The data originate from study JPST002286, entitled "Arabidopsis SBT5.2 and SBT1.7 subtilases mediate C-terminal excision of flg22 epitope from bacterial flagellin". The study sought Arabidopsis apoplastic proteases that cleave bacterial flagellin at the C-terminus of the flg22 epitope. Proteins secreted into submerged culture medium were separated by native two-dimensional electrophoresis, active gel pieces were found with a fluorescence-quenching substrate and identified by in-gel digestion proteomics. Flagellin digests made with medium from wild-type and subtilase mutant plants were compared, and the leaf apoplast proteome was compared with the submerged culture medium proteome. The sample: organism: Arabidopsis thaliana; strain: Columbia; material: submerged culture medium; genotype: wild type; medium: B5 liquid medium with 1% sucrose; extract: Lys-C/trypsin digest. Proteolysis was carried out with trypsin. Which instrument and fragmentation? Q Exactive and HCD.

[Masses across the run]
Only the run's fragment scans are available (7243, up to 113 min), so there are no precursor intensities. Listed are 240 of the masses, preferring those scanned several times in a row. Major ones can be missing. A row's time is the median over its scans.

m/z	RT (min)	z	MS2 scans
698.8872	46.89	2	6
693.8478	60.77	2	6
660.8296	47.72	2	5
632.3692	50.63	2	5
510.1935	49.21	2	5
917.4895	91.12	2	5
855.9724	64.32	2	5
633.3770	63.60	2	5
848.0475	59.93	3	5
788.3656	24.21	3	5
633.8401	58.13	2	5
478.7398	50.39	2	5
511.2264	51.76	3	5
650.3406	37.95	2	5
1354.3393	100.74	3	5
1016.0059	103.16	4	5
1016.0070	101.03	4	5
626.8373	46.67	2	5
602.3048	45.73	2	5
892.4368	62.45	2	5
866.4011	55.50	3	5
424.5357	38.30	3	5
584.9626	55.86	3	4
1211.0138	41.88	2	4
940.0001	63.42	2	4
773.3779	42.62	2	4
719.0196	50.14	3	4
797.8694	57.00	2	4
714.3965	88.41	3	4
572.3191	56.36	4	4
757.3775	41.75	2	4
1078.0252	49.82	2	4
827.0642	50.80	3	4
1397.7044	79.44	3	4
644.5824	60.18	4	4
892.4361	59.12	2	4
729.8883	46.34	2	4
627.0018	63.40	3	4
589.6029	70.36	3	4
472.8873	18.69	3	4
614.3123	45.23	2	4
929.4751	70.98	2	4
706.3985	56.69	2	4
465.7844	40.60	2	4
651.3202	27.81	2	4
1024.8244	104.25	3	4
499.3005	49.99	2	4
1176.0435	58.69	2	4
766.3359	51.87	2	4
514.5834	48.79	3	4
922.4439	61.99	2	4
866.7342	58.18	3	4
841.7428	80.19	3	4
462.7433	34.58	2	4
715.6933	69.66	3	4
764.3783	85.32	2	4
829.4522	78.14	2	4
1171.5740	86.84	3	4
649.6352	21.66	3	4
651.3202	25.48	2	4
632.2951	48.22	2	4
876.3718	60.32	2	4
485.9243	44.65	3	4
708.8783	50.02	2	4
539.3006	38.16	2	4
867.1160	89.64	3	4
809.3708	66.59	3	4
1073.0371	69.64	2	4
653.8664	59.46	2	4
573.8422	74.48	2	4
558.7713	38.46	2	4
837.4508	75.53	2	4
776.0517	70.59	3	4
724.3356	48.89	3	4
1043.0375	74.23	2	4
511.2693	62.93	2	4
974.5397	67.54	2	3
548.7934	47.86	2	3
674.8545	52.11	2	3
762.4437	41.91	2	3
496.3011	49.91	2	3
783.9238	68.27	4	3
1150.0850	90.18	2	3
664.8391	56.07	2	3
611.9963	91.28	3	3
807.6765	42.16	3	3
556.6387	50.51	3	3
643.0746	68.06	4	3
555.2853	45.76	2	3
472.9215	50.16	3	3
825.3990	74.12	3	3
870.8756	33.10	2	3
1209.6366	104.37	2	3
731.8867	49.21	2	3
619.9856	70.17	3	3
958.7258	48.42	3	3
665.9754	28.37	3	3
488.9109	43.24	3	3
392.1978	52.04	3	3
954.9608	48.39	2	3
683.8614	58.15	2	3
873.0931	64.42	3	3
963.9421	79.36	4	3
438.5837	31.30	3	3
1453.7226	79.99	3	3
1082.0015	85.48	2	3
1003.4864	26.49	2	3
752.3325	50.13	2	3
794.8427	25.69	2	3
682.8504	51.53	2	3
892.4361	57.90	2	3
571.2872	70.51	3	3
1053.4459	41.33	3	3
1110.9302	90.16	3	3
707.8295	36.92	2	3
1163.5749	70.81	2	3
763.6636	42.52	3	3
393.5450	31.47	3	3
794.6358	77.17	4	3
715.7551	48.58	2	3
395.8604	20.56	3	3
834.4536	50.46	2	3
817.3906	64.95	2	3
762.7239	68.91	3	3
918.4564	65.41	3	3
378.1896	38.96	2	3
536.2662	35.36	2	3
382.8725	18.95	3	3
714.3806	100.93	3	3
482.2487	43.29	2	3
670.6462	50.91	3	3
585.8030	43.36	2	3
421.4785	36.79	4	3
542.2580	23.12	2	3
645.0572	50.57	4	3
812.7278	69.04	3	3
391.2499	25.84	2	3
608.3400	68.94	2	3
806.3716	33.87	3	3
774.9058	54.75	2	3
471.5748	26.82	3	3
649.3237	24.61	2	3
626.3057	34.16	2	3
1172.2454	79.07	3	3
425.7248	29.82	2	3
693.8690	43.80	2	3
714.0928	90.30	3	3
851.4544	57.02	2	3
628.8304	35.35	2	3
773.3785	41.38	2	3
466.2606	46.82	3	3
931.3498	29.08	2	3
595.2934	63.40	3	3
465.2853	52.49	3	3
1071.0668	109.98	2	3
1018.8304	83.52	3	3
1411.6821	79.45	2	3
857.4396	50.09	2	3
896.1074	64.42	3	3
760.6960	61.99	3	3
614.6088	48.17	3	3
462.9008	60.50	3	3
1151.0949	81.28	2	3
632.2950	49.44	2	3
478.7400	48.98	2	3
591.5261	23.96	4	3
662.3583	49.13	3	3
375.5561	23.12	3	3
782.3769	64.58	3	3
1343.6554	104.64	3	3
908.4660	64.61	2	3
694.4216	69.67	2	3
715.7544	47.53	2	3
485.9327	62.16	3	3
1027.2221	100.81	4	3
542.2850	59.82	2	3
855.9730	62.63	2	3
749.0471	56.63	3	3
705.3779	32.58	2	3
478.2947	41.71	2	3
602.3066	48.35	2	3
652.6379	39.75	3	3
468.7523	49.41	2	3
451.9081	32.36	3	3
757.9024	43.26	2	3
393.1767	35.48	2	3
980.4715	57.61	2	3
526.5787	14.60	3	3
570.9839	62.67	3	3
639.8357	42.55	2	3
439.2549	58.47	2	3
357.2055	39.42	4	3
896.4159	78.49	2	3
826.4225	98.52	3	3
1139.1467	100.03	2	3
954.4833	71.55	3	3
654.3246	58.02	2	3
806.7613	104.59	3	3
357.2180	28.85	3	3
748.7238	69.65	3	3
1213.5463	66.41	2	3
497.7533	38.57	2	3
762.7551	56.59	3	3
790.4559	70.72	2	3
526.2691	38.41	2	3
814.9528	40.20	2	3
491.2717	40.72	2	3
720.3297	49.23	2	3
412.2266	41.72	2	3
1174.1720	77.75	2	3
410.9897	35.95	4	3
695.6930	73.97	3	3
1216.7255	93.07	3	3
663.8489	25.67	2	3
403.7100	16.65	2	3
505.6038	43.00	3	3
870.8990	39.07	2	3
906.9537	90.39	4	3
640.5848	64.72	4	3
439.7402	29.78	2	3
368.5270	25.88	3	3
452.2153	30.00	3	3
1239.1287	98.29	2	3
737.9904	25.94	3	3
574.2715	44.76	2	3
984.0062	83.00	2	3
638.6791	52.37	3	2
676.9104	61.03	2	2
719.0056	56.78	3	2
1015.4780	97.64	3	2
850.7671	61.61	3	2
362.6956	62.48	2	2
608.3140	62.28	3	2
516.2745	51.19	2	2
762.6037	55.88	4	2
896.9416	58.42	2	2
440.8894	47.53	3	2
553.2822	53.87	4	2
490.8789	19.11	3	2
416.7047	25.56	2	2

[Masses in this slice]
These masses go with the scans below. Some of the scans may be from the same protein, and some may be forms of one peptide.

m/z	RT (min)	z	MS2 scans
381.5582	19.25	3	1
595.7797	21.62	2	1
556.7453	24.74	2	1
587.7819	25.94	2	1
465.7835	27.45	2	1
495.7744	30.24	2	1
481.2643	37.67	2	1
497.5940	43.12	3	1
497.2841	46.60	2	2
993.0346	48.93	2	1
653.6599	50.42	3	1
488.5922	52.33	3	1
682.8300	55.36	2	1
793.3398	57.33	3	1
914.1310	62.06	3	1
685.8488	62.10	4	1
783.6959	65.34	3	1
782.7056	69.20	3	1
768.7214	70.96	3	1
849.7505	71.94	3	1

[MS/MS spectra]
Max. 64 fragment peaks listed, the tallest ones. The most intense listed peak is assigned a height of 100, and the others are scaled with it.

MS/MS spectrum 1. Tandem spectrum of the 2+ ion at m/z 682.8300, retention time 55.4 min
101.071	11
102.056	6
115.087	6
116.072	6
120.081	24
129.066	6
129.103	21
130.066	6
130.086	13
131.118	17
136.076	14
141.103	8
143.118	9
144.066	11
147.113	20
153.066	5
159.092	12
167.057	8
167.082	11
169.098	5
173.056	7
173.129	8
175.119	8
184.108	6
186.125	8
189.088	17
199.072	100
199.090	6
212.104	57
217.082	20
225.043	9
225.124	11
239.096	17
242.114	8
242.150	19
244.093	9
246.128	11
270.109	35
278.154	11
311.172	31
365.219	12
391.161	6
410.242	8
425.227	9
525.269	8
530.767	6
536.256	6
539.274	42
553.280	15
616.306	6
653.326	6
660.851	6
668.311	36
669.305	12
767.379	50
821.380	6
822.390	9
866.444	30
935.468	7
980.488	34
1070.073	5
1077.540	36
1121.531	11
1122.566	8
Putative IDs:
- DTAPNVVDQFMK (prob. 99%)
Fragment assignments:
| m/z | ion |
|---|---|
| 101.071 | Q immonium |
| 120.081 | F immonium |
| 129.103 | y1-H2O |
| 130.086 | y1-NH3 |
| 141.103 | int AP-CO |
| 147.113 | y1 |
| 169.098 | int AP |
| 184.108 | int PN-CO |
| 189.088 | a2 |
| 199.072 | b2-H2O |
| 212.104 | int PN |
| 217.082 | b2 |
| 244.093 | int DQ |
| 270.109 | b3-H2O |
| 278.154 | y2 |
| 311.172 | int PNV |
| 391.161 | int DQF |
| 410.242 | int PNVV |
| 425.227 | y3 |
| 525.269 | int PNVVD |
| 530.767 | y9-NH3++ |
| 536.256 | y4-NH3 |
| 539.274 | y9++ |
| 553.280 | y4 |
| 616.306 | y11-H2O++ |
| 653.326 | int PNVVDQ |
| 668.311 | y5 |
| 767.379 | y6 |
| 866.444 | y7 |
| 980.488 | y8 |
| 1077.540 | y9 |

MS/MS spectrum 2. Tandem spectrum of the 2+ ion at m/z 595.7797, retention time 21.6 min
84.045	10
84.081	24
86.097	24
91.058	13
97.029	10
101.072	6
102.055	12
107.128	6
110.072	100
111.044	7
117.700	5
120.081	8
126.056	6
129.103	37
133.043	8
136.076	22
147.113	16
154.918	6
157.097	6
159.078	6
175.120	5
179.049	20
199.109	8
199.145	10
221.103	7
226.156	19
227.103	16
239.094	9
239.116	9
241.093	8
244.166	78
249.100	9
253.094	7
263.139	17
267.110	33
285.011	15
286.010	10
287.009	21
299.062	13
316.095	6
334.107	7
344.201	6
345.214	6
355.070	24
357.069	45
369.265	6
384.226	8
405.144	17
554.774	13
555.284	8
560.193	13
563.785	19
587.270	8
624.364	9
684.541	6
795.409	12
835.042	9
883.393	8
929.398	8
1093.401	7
Putative IDs:
- HEEFM[Oxidation]VGTPK (prob. 99%)
Fragment assignments:
| m/z | ion |
|---|---|
| 84.045 | E-H2O immonium |
| 84.081 | K-NH3 immonium |
| 102.055 | E immonium |
| 110.072 | H immonium |
| 120.081 | F immonium |
| 129.103 | y1-H2O |
| 147.113 | y1 |
| 226.156 | y2-H2O |
| 239.116 | a2 |
| 244.166 | y2 |
| 249.100 | b2-H2O |
| 267.110 | b2 |
| 345.214 | y3 |
| 384.226 | y4-H2O |
| 563.785 | parent-CH4SO++ |
| 587.270 | parent-NH3++ |
| 795.409 | y7 |
| 883.393 | b8-CH4SO |

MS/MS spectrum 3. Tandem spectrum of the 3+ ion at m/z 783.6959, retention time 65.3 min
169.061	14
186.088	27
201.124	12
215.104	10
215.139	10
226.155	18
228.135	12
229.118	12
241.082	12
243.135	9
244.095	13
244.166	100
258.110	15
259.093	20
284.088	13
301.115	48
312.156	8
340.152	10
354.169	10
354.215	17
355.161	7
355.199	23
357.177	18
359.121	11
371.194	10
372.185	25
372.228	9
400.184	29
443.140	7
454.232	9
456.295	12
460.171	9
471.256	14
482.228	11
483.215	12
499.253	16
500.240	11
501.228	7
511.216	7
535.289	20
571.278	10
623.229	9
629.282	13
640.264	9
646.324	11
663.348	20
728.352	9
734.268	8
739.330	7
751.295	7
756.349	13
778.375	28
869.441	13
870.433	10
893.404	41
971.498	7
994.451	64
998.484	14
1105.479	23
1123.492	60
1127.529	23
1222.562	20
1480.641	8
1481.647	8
Putative IDs:
- GQDVVQEIEEVETDDQYQPK (prob. 99%)
Fragment assignments:
| m/z | ion |
|---|---|
| 169.061 | b2-NH3 |
| 186.088 | b2 |
| 201.124 | int EV-CO |
| 215.104 | int DV |
| 215.139 | int EI-CO |
| 226.155 | y2-H2O |
| 228.135 | int VQ |
| 229.118 | int EV |
| 241.082 | int EE-H2O |
| 243.135 | int EI |
| 244.095 | int QD |
| 244.166 | y2 |
| 258.110 | int QE |
| 259.093 | int EE |
| 284.088 | b3-NH3 |
| 301.115 | b3 |
| 354.215 | y3-H2O |
| 355.199 | y3-NH3 |
| 357.177 | int VQE |
| 359.121 | int DDQ |
| 371.194 | int QEI |
| 372.228 | y3 |
| 400.184 | b4 |
| 460.171 | int TDDQ |
| 471.256 | a5 |
| 482.228 | b5-NH3 |
| 499.253 | b5 |
| 500.240 | int QEIE |
| 535.289 | y4 |
| 646.324 | y5-NH3 |
| 663.348 | y5 |
| 739.330 | b7-NH3 |
| 756.349 | b7 |
| 778.375 | y6 |
| 869.441 | b8 |
| 893.404 | y7 |
| 994.451 | y8 |
| 998.484 | b9 |
| 1105.479 | y9-H2O |
| 1123.492 | y9 |
| 1127.529 | b10 |
| 1222.562 | y10 |
| 1480.641 | y12 |
| 1481.647 | y12 isotope |

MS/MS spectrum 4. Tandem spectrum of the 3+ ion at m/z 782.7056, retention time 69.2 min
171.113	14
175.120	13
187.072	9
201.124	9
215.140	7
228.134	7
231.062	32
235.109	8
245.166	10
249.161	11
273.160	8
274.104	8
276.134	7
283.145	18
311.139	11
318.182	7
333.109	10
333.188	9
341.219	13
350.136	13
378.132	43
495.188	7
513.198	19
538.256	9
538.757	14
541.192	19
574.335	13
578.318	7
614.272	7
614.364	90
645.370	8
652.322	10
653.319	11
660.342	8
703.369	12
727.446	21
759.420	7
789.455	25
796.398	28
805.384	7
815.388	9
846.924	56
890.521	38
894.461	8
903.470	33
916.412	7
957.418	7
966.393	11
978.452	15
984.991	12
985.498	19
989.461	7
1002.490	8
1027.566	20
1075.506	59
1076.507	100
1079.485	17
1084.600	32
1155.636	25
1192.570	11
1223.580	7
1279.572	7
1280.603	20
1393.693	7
Putative IDs:
- DDFYITGESYAGHYIPALASR (prob. 99%)
Fragment assignments:
| m/z | ion |
|---|---|
| 175.120 | y1 |
| 187.072 | int GE |
| 215.140 | int IT |
| 231.062 | b2 |
| 235.109 | int YA |
| 274.104 | int GES |
| 283.145 | int FY-CO |
| 311.139 | int FY |
| 333.188 | y3 |
| 350.136 | a3 |
| 378.132 | b3 |
| 513.198 | a4 |
| 541.192 | b4 |
| 578.318 | y11++ |
| 614.364 | y6 |
| 703.369 | y13++ |
| 727.446 | y7 |
| 796.398 | y15++ |
| 846.924 | y16++ |
| 890.521 | y8 |
| 894.461 | y17-H2O++ |
| 903.470 | y17++ |
| 984.991 | y18++ |
| 985.498 | y18++ isotope |
| 1027.566 | y9 |
| 1084.600 | y10 |
| 1155.636 | y11 |
Probably mixed in: AVLGFPYYGYAWR, charge 2, m/z 781.89; its peaks: b2 171.113, b4 341.219, y5 652.322, y6 815.388, y7 978.452, y8 1075.506

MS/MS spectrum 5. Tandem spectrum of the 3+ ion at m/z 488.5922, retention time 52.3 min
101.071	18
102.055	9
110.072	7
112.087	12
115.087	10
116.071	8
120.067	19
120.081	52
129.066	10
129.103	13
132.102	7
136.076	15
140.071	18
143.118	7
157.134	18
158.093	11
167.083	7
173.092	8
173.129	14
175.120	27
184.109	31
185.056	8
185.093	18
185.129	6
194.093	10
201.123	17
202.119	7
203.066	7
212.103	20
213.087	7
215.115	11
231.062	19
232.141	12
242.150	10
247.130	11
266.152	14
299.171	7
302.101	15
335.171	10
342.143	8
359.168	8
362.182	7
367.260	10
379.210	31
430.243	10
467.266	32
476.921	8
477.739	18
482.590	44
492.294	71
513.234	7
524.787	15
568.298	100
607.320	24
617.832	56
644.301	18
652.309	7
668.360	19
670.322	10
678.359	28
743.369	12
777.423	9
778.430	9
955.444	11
Putative IDs:
- QTVSDRVADLFGR (prob. 99%)
Fragment assignments:
| m/z | ion |
|---|---|
| 101.071 | a1 |
| 112.087 | R-NH3 immonium |
| 120.081 | F immonium |
| 158.093 | y1-NH3 |
| 173.129 | int TV-CO |
| 175.120 | y1 |
| 185.056 | int SD-H2O |
| 201.123 | int TV |
| 202.119 | a2 |
| 203.066 | int SD |
| 212.103 | b2-H2O |
| 213.087 | b2-NH3 |
| 215.115 | y2-NH3 |
| 232.141 | y2 |
| 335.171 | b6-H2O++ |
| 359.168 | int SDR |
| 362.182 | y3-NH3 |
| 379.210 | y3 |
| 467.266 | y8++ |
| 477.739 | b9-H2O++ |
| 482.590 | parent-H2O+++ |
| 492.294 | y4 |
| 513.234 | b5-H2O |
| 568.298 | y10++ |
| 607.320 | y5 |
| 617.832 | y11++ |
| 668.360 | y12++ |
| 670.322 | b6-NH3 |
| 678.359 | y6 |
| 777.423 | y7 |
| 955.444 | b9-NH3 |

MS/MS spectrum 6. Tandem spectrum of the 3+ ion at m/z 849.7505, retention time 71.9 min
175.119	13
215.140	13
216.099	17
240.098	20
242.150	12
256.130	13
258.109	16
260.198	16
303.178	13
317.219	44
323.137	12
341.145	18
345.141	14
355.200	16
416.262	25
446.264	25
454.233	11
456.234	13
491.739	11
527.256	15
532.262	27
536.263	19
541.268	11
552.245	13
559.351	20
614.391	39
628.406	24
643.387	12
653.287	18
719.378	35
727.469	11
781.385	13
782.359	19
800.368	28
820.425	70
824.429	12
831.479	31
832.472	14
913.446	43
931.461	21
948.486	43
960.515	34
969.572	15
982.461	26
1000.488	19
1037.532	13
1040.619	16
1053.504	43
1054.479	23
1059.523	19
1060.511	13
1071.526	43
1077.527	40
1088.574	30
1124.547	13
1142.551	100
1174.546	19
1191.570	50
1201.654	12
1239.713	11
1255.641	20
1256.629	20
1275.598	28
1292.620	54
Putative IDs:
- AEDVHTFLSAAITNEQTC[Carbamidomethyl]LEGLK (prob. 99%)
Fragment assignments:
| m/z | ion |
|---|---|
| 215.140 | int IT |
| 216.099 | int TN |
| 240.098 | int EQ-H2O |
| 258.109 | int EQ |
| 260.198 | y2 |
| 317.219 | y3 |
| 345.141 | int TNE |
| 446.264 | y4 |
| 491.739 | b9-H2O++ |
| 527.256 | b10-H2O++ |
| 536.263 | b10++ |
| 552.245 | b5 |
| 559.351 | y5 |
| 653.287 | b6 |
| 719.378 | y6 |
| 782.359 | b7-H2O |
| 800.368 | b7 |
| 820.425 | y7 |
| 913.446 | b8 |
| 931.461 | y8-NH3 |
| 948.486 | y8 |
| 982.461 | b9-H2O |
| 1000.488 | b9 |
| 1053.504 | b10-H2O |
| 1059.523 | y9-H2O |
| 1060.511 | y9-NH3 |
| 1071.526 | b10 |
| 1077.527 | y9 |
| 1124.547 | b11-H2O |
| 1142.551 | b11 |
| 1174.546 | y10-NH3 |
| 1191.570 | y10 |
| 1255.641 | b12 |
| 1275.598 | y11-NH3 |
| 1292.620 | y11 |

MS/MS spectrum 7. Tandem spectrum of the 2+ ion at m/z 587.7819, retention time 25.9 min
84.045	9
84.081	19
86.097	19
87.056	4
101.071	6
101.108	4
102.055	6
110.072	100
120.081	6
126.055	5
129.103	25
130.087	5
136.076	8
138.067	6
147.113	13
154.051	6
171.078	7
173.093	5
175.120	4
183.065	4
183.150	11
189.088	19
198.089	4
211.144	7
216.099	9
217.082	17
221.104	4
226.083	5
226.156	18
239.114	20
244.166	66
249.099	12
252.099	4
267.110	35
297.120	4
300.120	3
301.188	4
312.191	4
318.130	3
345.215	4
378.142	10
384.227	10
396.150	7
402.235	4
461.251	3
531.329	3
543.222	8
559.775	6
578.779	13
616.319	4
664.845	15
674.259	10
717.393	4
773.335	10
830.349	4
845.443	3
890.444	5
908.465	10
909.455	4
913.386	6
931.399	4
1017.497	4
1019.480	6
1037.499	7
Relative to scan 2, this peptide measures about 16.00 Da lighter. Recurring here: that scan's b2, y1, y2 and y3.
Putative IDs:
- HEEFMVGTPK (prob. 99%)
Fragment assignments:
| m/z | ion |
|---|---|
| 84.045 | E-H2O immonium |
| 84.081 | K-NH3 immonium |
| 101.108 | K immonium |
| 102.055 | E immonium |
| 110.072 | H immonium |
| 120.081 | F immonium |
| 129.103 | y1-H2O |
| 130.087 | y1-NH3 |
| 147.113 | y1 |
| 226.156 | y2-H2O |
| 239.114 | a2 |
| 244.166 | y2 |
| 249.099 | b2-H2O |
| 267.110 | b2 |
| 345.215 | y3 |
| 378.142 | b3-H2O |
| 384.227 | y4-H2O |
| 396.150 | b3 |
| 402.235 | y4 |
| 543.222 | b4 |
| 578.779 | parent-H2O++ |
| 674.259 | b5 |
| 773.335 | b6 |
| 830.349 | b7 |
| 890.444 | y8-H2O |
| 908.465 | y8 |
| 913.386 | b8-H2O |
| 931.399 | b8 |
| 1019.480 | y9-H2O |
| 1037.499 | y9 |

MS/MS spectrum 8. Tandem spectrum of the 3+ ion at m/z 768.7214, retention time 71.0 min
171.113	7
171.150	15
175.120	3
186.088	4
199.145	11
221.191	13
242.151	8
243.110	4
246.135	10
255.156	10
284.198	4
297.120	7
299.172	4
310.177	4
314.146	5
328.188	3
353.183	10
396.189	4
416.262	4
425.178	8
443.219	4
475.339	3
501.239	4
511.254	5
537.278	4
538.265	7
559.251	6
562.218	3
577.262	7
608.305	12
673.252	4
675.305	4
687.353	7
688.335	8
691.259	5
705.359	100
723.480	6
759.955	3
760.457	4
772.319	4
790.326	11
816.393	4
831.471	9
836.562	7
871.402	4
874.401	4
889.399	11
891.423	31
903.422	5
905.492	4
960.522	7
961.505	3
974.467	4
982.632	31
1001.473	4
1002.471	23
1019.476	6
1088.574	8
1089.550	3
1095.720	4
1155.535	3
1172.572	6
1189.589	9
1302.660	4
Putative IDs:
- VVEDMTDVILGLQGEPPSNYK (prob. 99%)
Fragment assignments:
| m/z | ion |
|---|---|
| 171.113 | int LG |
| 171.150 | a2 |
| 186.088 | int QG |
| 199.145 | b2 |
| 242.151 | int LQ |
| 284.198 | int ILG |
| 299.172 | int GLQ |
| 310.177 | y2 |
| 328.188 | b3 |
| 353.183 | y6++ |
| 396.189 | int PPSN |
| 443.219 | b4 |
| 501.239 | y9-H2O++ |
| 511.254 | y4 |
| 559.251 | int PPSNY |
| 608.305 | y5 |
| 675.305 | b6 |
| 687.353 | y6-H2O |
| 688.335 | y6-NH3 |
| 705.359 | y6 |
| 772.319 | b7-H2O |
| 790.326 | b7 |
| 816.393 | y7-H2O |
| 874.401 | y8-NH3 |
| 889.399 | b8 |
| 891.423 | y8 |
| 1001.473 | y9-H2O |
| 1019.476 | y9 |
| 1189.589 | y11 |

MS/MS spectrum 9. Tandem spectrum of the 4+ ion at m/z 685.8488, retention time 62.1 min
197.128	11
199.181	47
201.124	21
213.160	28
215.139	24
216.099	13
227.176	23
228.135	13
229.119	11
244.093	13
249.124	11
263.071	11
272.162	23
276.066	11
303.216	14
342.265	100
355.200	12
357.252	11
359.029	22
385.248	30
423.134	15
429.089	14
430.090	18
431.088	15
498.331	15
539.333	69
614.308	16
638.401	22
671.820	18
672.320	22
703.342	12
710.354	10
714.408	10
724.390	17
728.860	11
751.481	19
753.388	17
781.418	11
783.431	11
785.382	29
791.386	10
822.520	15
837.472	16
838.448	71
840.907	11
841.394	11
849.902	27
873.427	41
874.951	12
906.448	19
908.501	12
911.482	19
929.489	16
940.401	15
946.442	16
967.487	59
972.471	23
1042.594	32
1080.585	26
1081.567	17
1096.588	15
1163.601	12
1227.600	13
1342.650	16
Putative IDs:
- ILTGLTDSQLENLDM[Oxidation]IEGSEYVRK (prob. 99%)
Fragment assignments:
| m/z | ion |
|---|---|
| 197.128 | int LT-H2O |
| 199.181 | a2 |
| 201.124 | int LD-CO |
| 215.139 | int LT |
| 216.099 | int SQ |
| 227.176 | b2 |
| 228.135 | int NL |
| 229.119 | int LD |
| 244.093 | int EN |
| 263.071 | int DM[Oxidation] |
| 272.162 | int LTG |
| 303.216 | y2 |
| 357.252 | a4 |
| 385.248 | b4 |
| 498.331 | b5 |
| 614.308 | y10++ |
| 671.820 | y11++ |
| 672.320 | y11++ isotope |
| 714.408 | b7 |
| 753.388 | y13-CH4SO++ |
| 781.418 | y6 |
| 783.431 | b8-H2O |
| 785.382 | y13++ |
| 838.448 | y7 |
| 840.907 | y14-H2O++ |
| 841.394 | y14-NH3++ |
| 849.902 | y14++ |
| 906.448 | y15++ |
| 911.482 | b9-H2O |
| 929.489 | b9 |
| 967.487 | y8 |
| 1042.594 | b10 |
| 1080.585 | y9 |
| 1227.600 | y10 |
| 1342.650 | y11 |

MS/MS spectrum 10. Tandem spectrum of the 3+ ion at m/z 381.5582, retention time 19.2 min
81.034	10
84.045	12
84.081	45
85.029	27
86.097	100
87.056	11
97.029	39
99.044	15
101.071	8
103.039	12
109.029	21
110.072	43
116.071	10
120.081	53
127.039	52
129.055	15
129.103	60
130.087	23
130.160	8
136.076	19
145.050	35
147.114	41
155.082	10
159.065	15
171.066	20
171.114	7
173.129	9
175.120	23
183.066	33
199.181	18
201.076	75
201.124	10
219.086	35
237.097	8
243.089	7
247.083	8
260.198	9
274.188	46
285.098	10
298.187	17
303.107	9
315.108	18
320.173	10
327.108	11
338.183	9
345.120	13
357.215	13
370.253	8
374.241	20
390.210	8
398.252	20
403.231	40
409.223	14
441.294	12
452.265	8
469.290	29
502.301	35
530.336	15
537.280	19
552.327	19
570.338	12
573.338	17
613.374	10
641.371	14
Putative IDs:
- RIGAATAVEVR (prob. 99%)
Fragment assignments:
| m/z | ion |
|---|---|
| 84.045 | E-H2O immonium |
| 86.097 | L/I immonium |
| 175.120 | y1 |
| 274.188 | y2 |
| 398.252 | b4 |
| 403.231 | y3 |
| 441.294 | a5 |
| 452.265 | b5-NH3 |
| 469.290 | b5 |
| 502.301 | y4 |
| 552.327 | b6-H2O |
| 570.338 | b6 |
| 573.338 | y5 |
| 641.371 | b7 |

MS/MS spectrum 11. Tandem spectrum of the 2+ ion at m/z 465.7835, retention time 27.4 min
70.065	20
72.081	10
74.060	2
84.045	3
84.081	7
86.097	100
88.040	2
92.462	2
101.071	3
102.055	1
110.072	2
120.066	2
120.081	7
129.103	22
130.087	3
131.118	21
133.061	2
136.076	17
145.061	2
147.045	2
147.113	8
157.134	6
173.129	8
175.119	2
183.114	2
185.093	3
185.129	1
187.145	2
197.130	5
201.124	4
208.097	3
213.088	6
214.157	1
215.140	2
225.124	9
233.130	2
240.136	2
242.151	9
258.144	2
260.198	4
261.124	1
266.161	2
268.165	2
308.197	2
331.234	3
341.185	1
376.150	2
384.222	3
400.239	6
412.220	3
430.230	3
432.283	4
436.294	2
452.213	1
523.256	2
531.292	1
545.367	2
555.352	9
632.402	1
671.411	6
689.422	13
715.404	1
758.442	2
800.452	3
Putative IDs:
- LQGSLTALK (prob. 99%)
Fragment assignments:
| m/z | ion |
|---|---|
| 74.060 | T immonium |
| 84.045 | Q-NH3 immonium |
| 84.081 | K-NH3 immonium |
| 86.097 | L/I immonium |
| 101.071 | Q immonium |
| 129.103 | y1-H2O |
| 130.087 | y1-NH3 |
| 145.061 | int GS |
| 147.113 | y1 |
| 157.134 | int AL-CO |
| 173.129 | int SL-CO |
| 183.114 | int SL-H2O |
| 185.129 | int AL |
| 187.145 | int LT-CO |
| 197.130 | int LT-H2O |
| 201.124 | int SL |
| 214.157 | a2 |
| 215.140 | int LT |
| 225.124 | b2-NH3 |
| 240.136 | int GSL-H2O |
| 242.151 | b2 |
| 258.144 | int GSL |
| 260.198 | y2 |
| 331.234 | y3 |
| 400.239 | y8-H2O++ |
| 432.283 | y4 |
| 545.367 | y5 |
| 632.402 | y6 |
| 671.411 | y7-H2O |
| 689.422 | y7 |
| 800.452 | y8-NH3 |

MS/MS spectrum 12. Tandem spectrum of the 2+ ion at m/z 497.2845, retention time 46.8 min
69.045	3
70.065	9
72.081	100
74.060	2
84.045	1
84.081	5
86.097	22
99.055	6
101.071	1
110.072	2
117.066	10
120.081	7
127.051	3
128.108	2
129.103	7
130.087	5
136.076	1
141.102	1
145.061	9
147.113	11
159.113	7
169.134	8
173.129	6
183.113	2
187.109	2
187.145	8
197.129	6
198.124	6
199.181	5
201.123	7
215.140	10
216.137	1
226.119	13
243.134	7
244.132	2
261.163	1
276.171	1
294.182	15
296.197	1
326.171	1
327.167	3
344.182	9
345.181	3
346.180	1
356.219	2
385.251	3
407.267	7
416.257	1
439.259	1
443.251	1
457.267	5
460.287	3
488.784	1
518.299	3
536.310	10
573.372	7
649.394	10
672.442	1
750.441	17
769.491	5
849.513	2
Putative IDs:
- GSVTIELFK (prob. 99%)
Fragment assignments:
| m/z | ion |
|---|---|
| 72.081 | V immonium |
| 74.060 | T immonium |
| 84.045 | E-H2O immonium |
| 84.081 | K-NH3 immonium |
| 86.097 | L/I immonium |
| 117.066 | a2 |
| 120.081 | F immonium |
| 127.051 | b2-H2O |
| 129.103 | y1-H2O |
| 130.087 | y1-NH3 |
| 145.061 | b2 |
| 147.113 | y1 |
| 159.113 | int SV-CO |
| 173.129 | int VT-CO |
| 183.113 | int VT-H2O |
| 187.109 | int SV |
| 187.145 | int TI-CO |
| 197.129 | int TI-H2O |
| 201.123 | int VT |
| 215.140 | int TI |
| 216.137 | a3 |
| 226.119 | b3-H2O |
| 243.134 | int IE |
| 244.132 | b3 |
| 261.163 | int LF |
| 276.171 | y2-H2O |
| 294.182 | y2 |
| 326.171 | int TIE-H2O |
| 327.167 | b4-H2O |
| 344.182 | int TIE |
| 345.181 | b4 |
| 356.219 | int IEL |
| 407.267 | y3 |
| 416.257 | y7-H2O++ |
| 443.251 | int VTIE |
| 457.267 | int TIEL |
| 518.299 | y4-H2O |
| 536.310 | y4 |
| 649.394 | y5 |
| 750.441 | y6 |
| 849.513 | y7 |

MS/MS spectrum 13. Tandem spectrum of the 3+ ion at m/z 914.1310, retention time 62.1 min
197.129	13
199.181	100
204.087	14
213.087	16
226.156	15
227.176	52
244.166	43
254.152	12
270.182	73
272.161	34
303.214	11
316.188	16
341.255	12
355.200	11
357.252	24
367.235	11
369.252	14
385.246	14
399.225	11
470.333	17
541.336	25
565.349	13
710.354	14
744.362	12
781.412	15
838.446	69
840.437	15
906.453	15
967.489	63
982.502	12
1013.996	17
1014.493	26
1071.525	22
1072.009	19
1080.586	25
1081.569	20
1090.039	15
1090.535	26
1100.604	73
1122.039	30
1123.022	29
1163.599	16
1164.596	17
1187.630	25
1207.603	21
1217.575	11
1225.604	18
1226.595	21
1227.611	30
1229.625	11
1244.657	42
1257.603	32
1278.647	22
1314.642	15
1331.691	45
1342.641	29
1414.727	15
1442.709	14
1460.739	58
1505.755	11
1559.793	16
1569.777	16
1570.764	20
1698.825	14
The same neutral mass as scan 9, in a different charge state and at about the same time. Recurring here: that scan's y2, y6, y7, y8, y9, y10, y11 and y15++.
Putative IDs:
- ILTGLTDSQLENLDM[Oxidation]IEGSEYVRK (prob. 99%)
Fragment assignments:
| m/z | ion |
|---|---|
| 199.181 | a2 |
| 227.176 | b2 |
| 254.152 | int LTG-H2O |
| 272.161 | int LTG |
| 303.214 | y2 |
| 367.235 | b4-H2O |
| 385.246 | b4 |
| 565.349 | y4 |
| 781.412 | y6 |
| 838.446 | y7 |
| 906.453 | y15++ |
| 967.489 | y8 |
| 1013.996 | y17++ |
| 1014.493 | y17++ isotope |
| 1071.525 | y18++ |
| 1080.586 | y9 |
| 1090.039 | y19-CH4SO++ |
| 1090.535 | y19-CH4SO++ isotope |
| 1122.039 | y19++ |
| 1225.604 | y22-CH4SO++ |
| 1227.611 | y10 |
| 1257.603 | y22++ |
| 1278.647 | y11-CH4SO |
| 1342.641 | y11 |
| 1569.777 | y13 |
| 1698.825 | y14 |
Probably mixed in: GVLVESGSPEEFQLLPK, charge 2, m/z 914.99; its peaks: y2 244.166, b3 270.182, y3 357.252, b4 369.252, y4 470.333, y9 1100.604, y10 1187.630, y11 1244.657, y12 1331.691, y13 1460.739, y14 1559.793

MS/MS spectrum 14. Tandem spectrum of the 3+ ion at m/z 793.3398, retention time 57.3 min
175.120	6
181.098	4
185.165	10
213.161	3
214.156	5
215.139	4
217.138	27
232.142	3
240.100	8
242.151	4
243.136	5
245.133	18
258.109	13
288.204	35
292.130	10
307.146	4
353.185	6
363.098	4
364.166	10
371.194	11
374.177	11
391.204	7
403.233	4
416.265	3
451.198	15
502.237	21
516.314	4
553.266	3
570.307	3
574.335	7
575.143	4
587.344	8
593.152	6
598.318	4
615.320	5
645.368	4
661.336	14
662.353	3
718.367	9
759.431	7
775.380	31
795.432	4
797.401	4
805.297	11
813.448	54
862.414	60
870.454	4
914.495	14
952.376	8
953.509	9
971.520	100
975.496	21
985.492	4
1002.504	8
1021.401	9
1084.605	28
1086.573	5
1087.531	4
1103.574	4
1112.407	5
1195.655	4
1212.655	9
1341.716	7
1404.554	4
Putative IDs:
- LVSC[Carbamidomethyl]DDDFC[Carbamidomethyl]YQISGGPLSGC[Carbamidomethyl]K (prob. 99%)
Fragment assignments:
| m/z | ion |
|---|---|
| 185.165 | a2 |
| 213.161 | b2 |
| 307.146 | y2 |
| 363.098 | int SC[Carbamidomethyl]D |
| 364.166 | y3 |
| 451.198 | y4 |
| 661.336 | y6 |
| 775.380 | y8 |
| 862.414 | y9 |
| 952.376 | b8 |
| 975.496 | y10 |
| 1112.407 | b9 |
Probably mixed in: MLEQIGTPEALDLR, charge 2, m/z 793.42; its peaks: y1 175.120, b2 245.133, y2 288.204, b3 374.177, y3 403.233, b4 502.237, y4 516.314, b5 615.320, y7 813.448, y8 914.495, y9 971.520, y10 1084.605, y11 1212.655

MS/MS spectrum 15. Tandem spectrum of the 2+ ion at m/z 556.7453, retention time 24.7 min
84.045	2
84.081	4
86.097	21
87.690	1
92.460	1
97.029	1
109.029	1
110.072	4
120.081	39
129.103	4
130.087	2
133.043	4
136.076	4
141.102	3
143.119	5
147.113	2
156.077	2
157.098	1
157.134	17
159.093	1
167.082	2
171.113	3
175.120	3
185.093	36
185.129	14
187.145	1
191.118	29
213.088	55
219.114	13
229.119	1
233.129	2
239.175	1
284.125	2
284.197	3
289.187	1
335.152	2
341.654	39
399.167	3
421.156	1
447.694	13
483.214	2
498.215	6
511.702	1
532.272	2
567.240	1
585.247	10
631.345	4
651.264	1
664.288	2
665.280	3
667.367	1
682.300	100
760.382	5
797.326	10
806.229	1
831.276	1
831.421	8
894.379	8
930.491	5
Putative IDs:
- FAPDPSYC[Carbamidomethyl]R (prob. 99%)
Fragment assignments:
| m/z | ion |
|---|---|
| 120.081 | F immonium |
| 133.043 | C(cam) immonium |
| 136.076 | Y immonium |
| 157.098 | int PS-CO |
| 167.082 | int PS-H2O |
| 175.120 | y1 |
| 185.093 | int PS |
| 191.118 | a2 |
| 213.088 | int PD |
| 219.114 | b2 |
| 284.125 | y4-H2O++ |
| 335.152 | y2 |
| 341.654 | y5++ |
| 399.167 | y6++ |
| 447.694 | y7++ |
| 483.214 | y8++ |
| 498.215 | y3 |
| 567.240 | y4-H2O |
| 585.247 | y4 |
| 664.288 | y5-H2O |
| 682.300 | y5 |
| 797.326 | y6 |
| 894.379 | y7 |

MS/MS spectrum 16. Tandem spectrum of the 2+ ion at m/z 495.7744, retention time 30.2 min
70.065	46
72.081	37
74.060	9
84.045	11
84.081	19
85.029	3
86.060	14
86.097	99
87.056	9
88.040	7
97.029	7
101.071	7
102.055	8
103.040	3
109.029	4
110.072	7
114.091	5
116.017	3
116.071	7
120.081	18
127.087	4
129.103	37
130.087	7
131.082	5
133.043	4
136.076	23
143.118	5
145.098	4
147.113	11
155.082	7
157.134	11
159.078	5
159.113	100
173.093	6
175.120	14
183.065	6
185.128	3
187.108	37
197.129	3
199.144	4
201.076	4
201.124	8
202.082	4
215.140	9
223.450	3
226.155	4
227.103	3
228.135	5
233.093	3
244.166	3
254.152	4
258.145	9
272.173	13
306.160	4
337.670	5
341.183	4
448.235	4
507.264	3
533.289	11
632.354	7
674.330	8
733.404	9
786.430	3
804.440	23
Putative IDs:
- SVATVNIMR (prob. 99%)
Fragment assignments:
| m/z | ion |
|---|---|
| 72.081 | V immonium |
| 74.060 | T immonium |
| 86.097 | L/I immonium |
| 87.056 | N immonium |
| 145.098 | int AT-CO |
| 155.082 | int AT-H2O |
| 159.113 | a2 |
| 173.093 | int AT |
| 175.120 | y1 |
| 187.108 | b2 |
| 201.124 | int TV |
| 228.135 | int NI |
| 258.145 | b3 |
| 306.160 | y2 |
| 341.183 | b4-H2O |
| 533.289 | y4 |
| 632.354 | y5 |
| 733.404 | y6 |
| 786.430 | y7-H2O |
| 804.440 | y7 |

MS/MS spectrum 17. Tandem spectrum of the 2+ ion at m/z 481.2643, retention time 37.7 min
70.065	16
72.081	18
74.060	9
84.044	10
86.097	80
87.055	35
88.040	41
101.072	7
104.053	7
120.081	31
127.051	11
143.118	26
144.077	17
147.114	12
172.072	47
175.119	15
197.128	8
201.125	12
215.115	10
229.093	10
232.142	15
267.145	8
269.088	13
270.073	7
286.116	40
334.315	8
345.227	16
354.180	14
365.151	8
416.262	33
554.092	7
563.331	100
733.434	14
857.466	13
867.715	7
Putative IDs:
- NGGGIFAIGR (prob. 99%)
Fragment assignments:
| m/z | ion |
|---|---|
| 86.097 | L/I immonium |
| 87.055 | a1 |
| 120.081 | F immonium |
| 144.077 | a2 |
| 172.072 | b2 |
| 175.119 | y1 |
| 215.115 | y2-NH3 |
| 229.093 | b3 |
| 232.142 | y2 |
| 269.088 | b4-NH3 |
| 286.116 | b4 |
| 345.227 | y3 |
| 416.262 | y4 |
| 563.331 | y5 |
| 733.434 | y7 |

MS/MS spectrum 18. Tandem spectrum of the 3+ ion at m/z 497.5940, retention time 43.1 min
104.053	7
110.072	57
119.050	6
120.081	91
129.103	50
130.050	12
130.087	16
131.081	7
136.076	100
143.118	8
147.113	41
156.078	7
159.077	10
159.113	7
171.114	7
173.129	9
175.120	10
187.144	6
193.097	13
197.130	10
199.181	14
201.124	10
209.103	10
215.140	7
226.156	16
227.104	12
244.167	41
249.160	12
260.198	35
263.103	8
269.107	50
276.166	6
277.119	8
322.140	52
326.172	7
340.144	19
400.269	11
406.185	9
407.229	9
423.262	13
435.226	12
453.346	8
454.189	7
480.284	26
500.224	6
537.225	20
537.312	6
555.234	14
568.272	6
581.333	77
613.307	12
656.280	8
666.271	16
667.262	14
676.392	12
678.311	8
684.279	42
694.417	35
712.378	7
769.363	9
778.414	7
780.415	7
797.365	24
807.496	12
Putative IDs:
- MHANTELITGYLK (prob. 99%)
Fragment assignments:
| m/z | ion |
|---|---|
| 104.053 | M immonium |
| 110.072 | H immonium |
| 129.103 | y1-H2O |
| 130.087 | y1-NH3 |
| 131.081 | int TG-CO |
| 136.076 | Y immonium |
| 147.113 | y1 |
| 159.077 | int TG |
| 187.144 | int IT-CO |
| 197.130 | int IT-H2O |
| 209.103 | int HA |
| 215.140 | int IT |
| 260.198 | y2 |
| 269.107 | b2 |
| 322.140 | int TGY |
| 340.144 | b3 |
| 423.262 | y3 |
| 435.226 | int ITGY |
| 454.189 | b4 |
| 480.284 | y4 |
| 537.225 | b5-H2O |
| 555.234 | b5 |
| 581.333 | y5 |
| 656.280 | a6 |
| 666.271 | b6-H2O |
| 684.279 | b6 |
| 694.417 | y6 |
| 769.363 | a7 |
| 797.365 | b7 |
| 807.496 | y7 |

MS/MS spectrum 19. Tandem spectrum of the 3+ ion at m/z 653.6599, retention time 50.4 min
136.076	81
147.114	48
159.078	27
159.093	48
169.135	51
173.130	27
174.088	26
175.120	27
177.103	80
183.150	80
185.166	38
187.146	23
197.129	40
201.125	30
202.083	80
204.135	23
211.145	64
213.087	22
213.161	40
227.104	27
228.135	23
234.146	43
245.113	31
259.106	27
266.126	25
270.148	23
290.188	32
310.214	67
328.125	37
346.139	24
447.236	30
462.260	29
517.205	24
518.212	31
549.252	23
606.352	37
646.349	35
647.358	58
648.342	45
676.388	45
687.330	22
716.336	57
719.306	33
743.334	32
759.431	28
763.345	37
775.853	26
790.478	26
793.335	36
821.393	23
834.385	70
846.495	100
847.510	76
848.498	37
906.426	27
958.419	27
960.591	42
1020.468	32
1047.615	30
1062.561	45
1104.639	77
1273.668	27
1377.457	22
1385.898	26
Putative IDs:
- VPLVLMNSFNTHDDTQK (prob. 90%)
Fragment assignments:
| m/z | ion |
|---|---|
| 147.114 | y1 |
| 169.135 | a2 |
| 197.129 | b2 |
| 310.214 | b3 |
| 719.306 | y12++ |
| 743.334 | y6 |
| 775.853 | y13++ |
| 834.385 | b15-NH3++ |
| 958.419 | y8 |
Probably mixed in: NSGSLGLTLDLSK, charge 2, m/z 652.86; its peaks: b2 202.083, y2 234.146, b3 259.106, b4 346.139, y4 462.260, y6 676.388, y8 846.495

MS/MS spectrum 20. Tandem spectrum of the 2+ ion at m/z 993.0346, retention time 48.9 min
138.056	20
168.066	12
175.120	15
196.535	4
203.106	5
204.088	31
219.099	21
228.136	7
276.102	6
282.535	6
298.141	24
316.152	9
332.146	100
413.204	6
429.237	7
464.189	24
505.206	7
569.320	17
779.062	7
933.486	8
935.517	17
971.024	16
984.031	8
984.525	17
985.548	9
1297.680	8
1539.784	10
Putative IDs: none found

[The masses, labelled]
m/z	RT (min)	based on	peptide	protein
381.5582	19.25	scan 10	RIGAATAVEVR	BGLC3
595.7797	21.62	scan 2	HEEFM[Oxidation]VGTPK	CYP21-3
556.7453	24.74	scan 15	FAPDPSYC[Carbamidomethyl]R	PME20
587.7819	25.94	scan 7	HEEFMVGTPK	CYP21-3
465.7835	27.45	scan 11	LQGSLTALK	hypothetical protein (A0A7G2DQ94)
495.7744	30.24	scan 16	SVATVNIMR	BGLC3
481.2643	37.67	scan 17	NGGGIFAIGR	hypothetical protein (A0A7G2DQ94)
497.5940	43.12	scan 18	MHANTELITGYLK	BGLC3
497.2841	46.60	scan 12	GSVTIELFK	CYP21-3
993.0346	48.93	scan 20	unlabelled	-
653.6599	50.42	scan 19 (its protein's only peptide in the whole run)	VPLVLMNSFNTHDDTQK	UGP1 (rests on one peptide)
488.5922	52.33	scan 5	QTVSDRVADLFGR	BGLC3
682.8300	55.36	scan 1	DTAPNVVDQFMK	CYP21-3
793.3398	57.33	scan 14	LVSC[Carbamidomethyl]DDDFC[Carbamidomethyl]YQISGGPLSGC[Carbamidomethyl]K	hypothetical protein (A0A7G2DQ94)
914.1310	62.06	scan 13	ILTGLTDSQLENLDM[Oxidation]IEGSEYVRK	AIG2B
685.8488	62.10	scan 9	ILTGLTDSQLENLDM[Oxidation]IEGSEYVRK	AIG2B
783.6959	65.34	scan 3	GQDVVQEIEEVETDDQYQPK	CYP21-3
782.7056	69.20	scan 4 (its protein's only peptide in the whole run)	DDFYITGESYAGHYIPALASR	SCPL54 (rests on one peptide)
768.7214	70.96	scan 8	VVEDMTDVILGLQGEPPSNYK	BGLC3
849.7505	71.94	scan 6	AEDVHTFLSAAITNEQTC[Carbamidomethyl]LEGLK	PME20

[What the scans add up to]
- Scans 1, 2, 3, 7 and 12: 4 peptides of Peptidyl-prolyl cis-trans isomerase CYP21-3, mitochondrial (CYP21-3, Q94A16, Arabidopsis thaliana). These scans cover residues 87-107, 155-164 and 197-216 of its 230 residues.
- Scans 5, 8, 10, 16 and 18: 5 peptides of Glycosyl hydrolase family protein (BGLC3, A0A1P8B9U3, Arabidopsis thaliana). These scans cover residues 52-64, 80-88, 168-178, 211-231 and 303-315 of its 682 residues.
- Scans 6 and 15: 2 peptides of Probable pectinesterase/pectinesterase inhibitor 20 (PME20, O22256, Arabidopsis thaliana). These scans cover residues 41-49 and 132-154 of its 560 residues.
- Scans 11, 14 and 17: 3 peptides of hypothetical protein (AT9943_LOCUS440, A0A7G2DQ94, Arabidopsis thaliana). These scans cover residues 345-353, 440-460 and 559-568 of its 788 residues.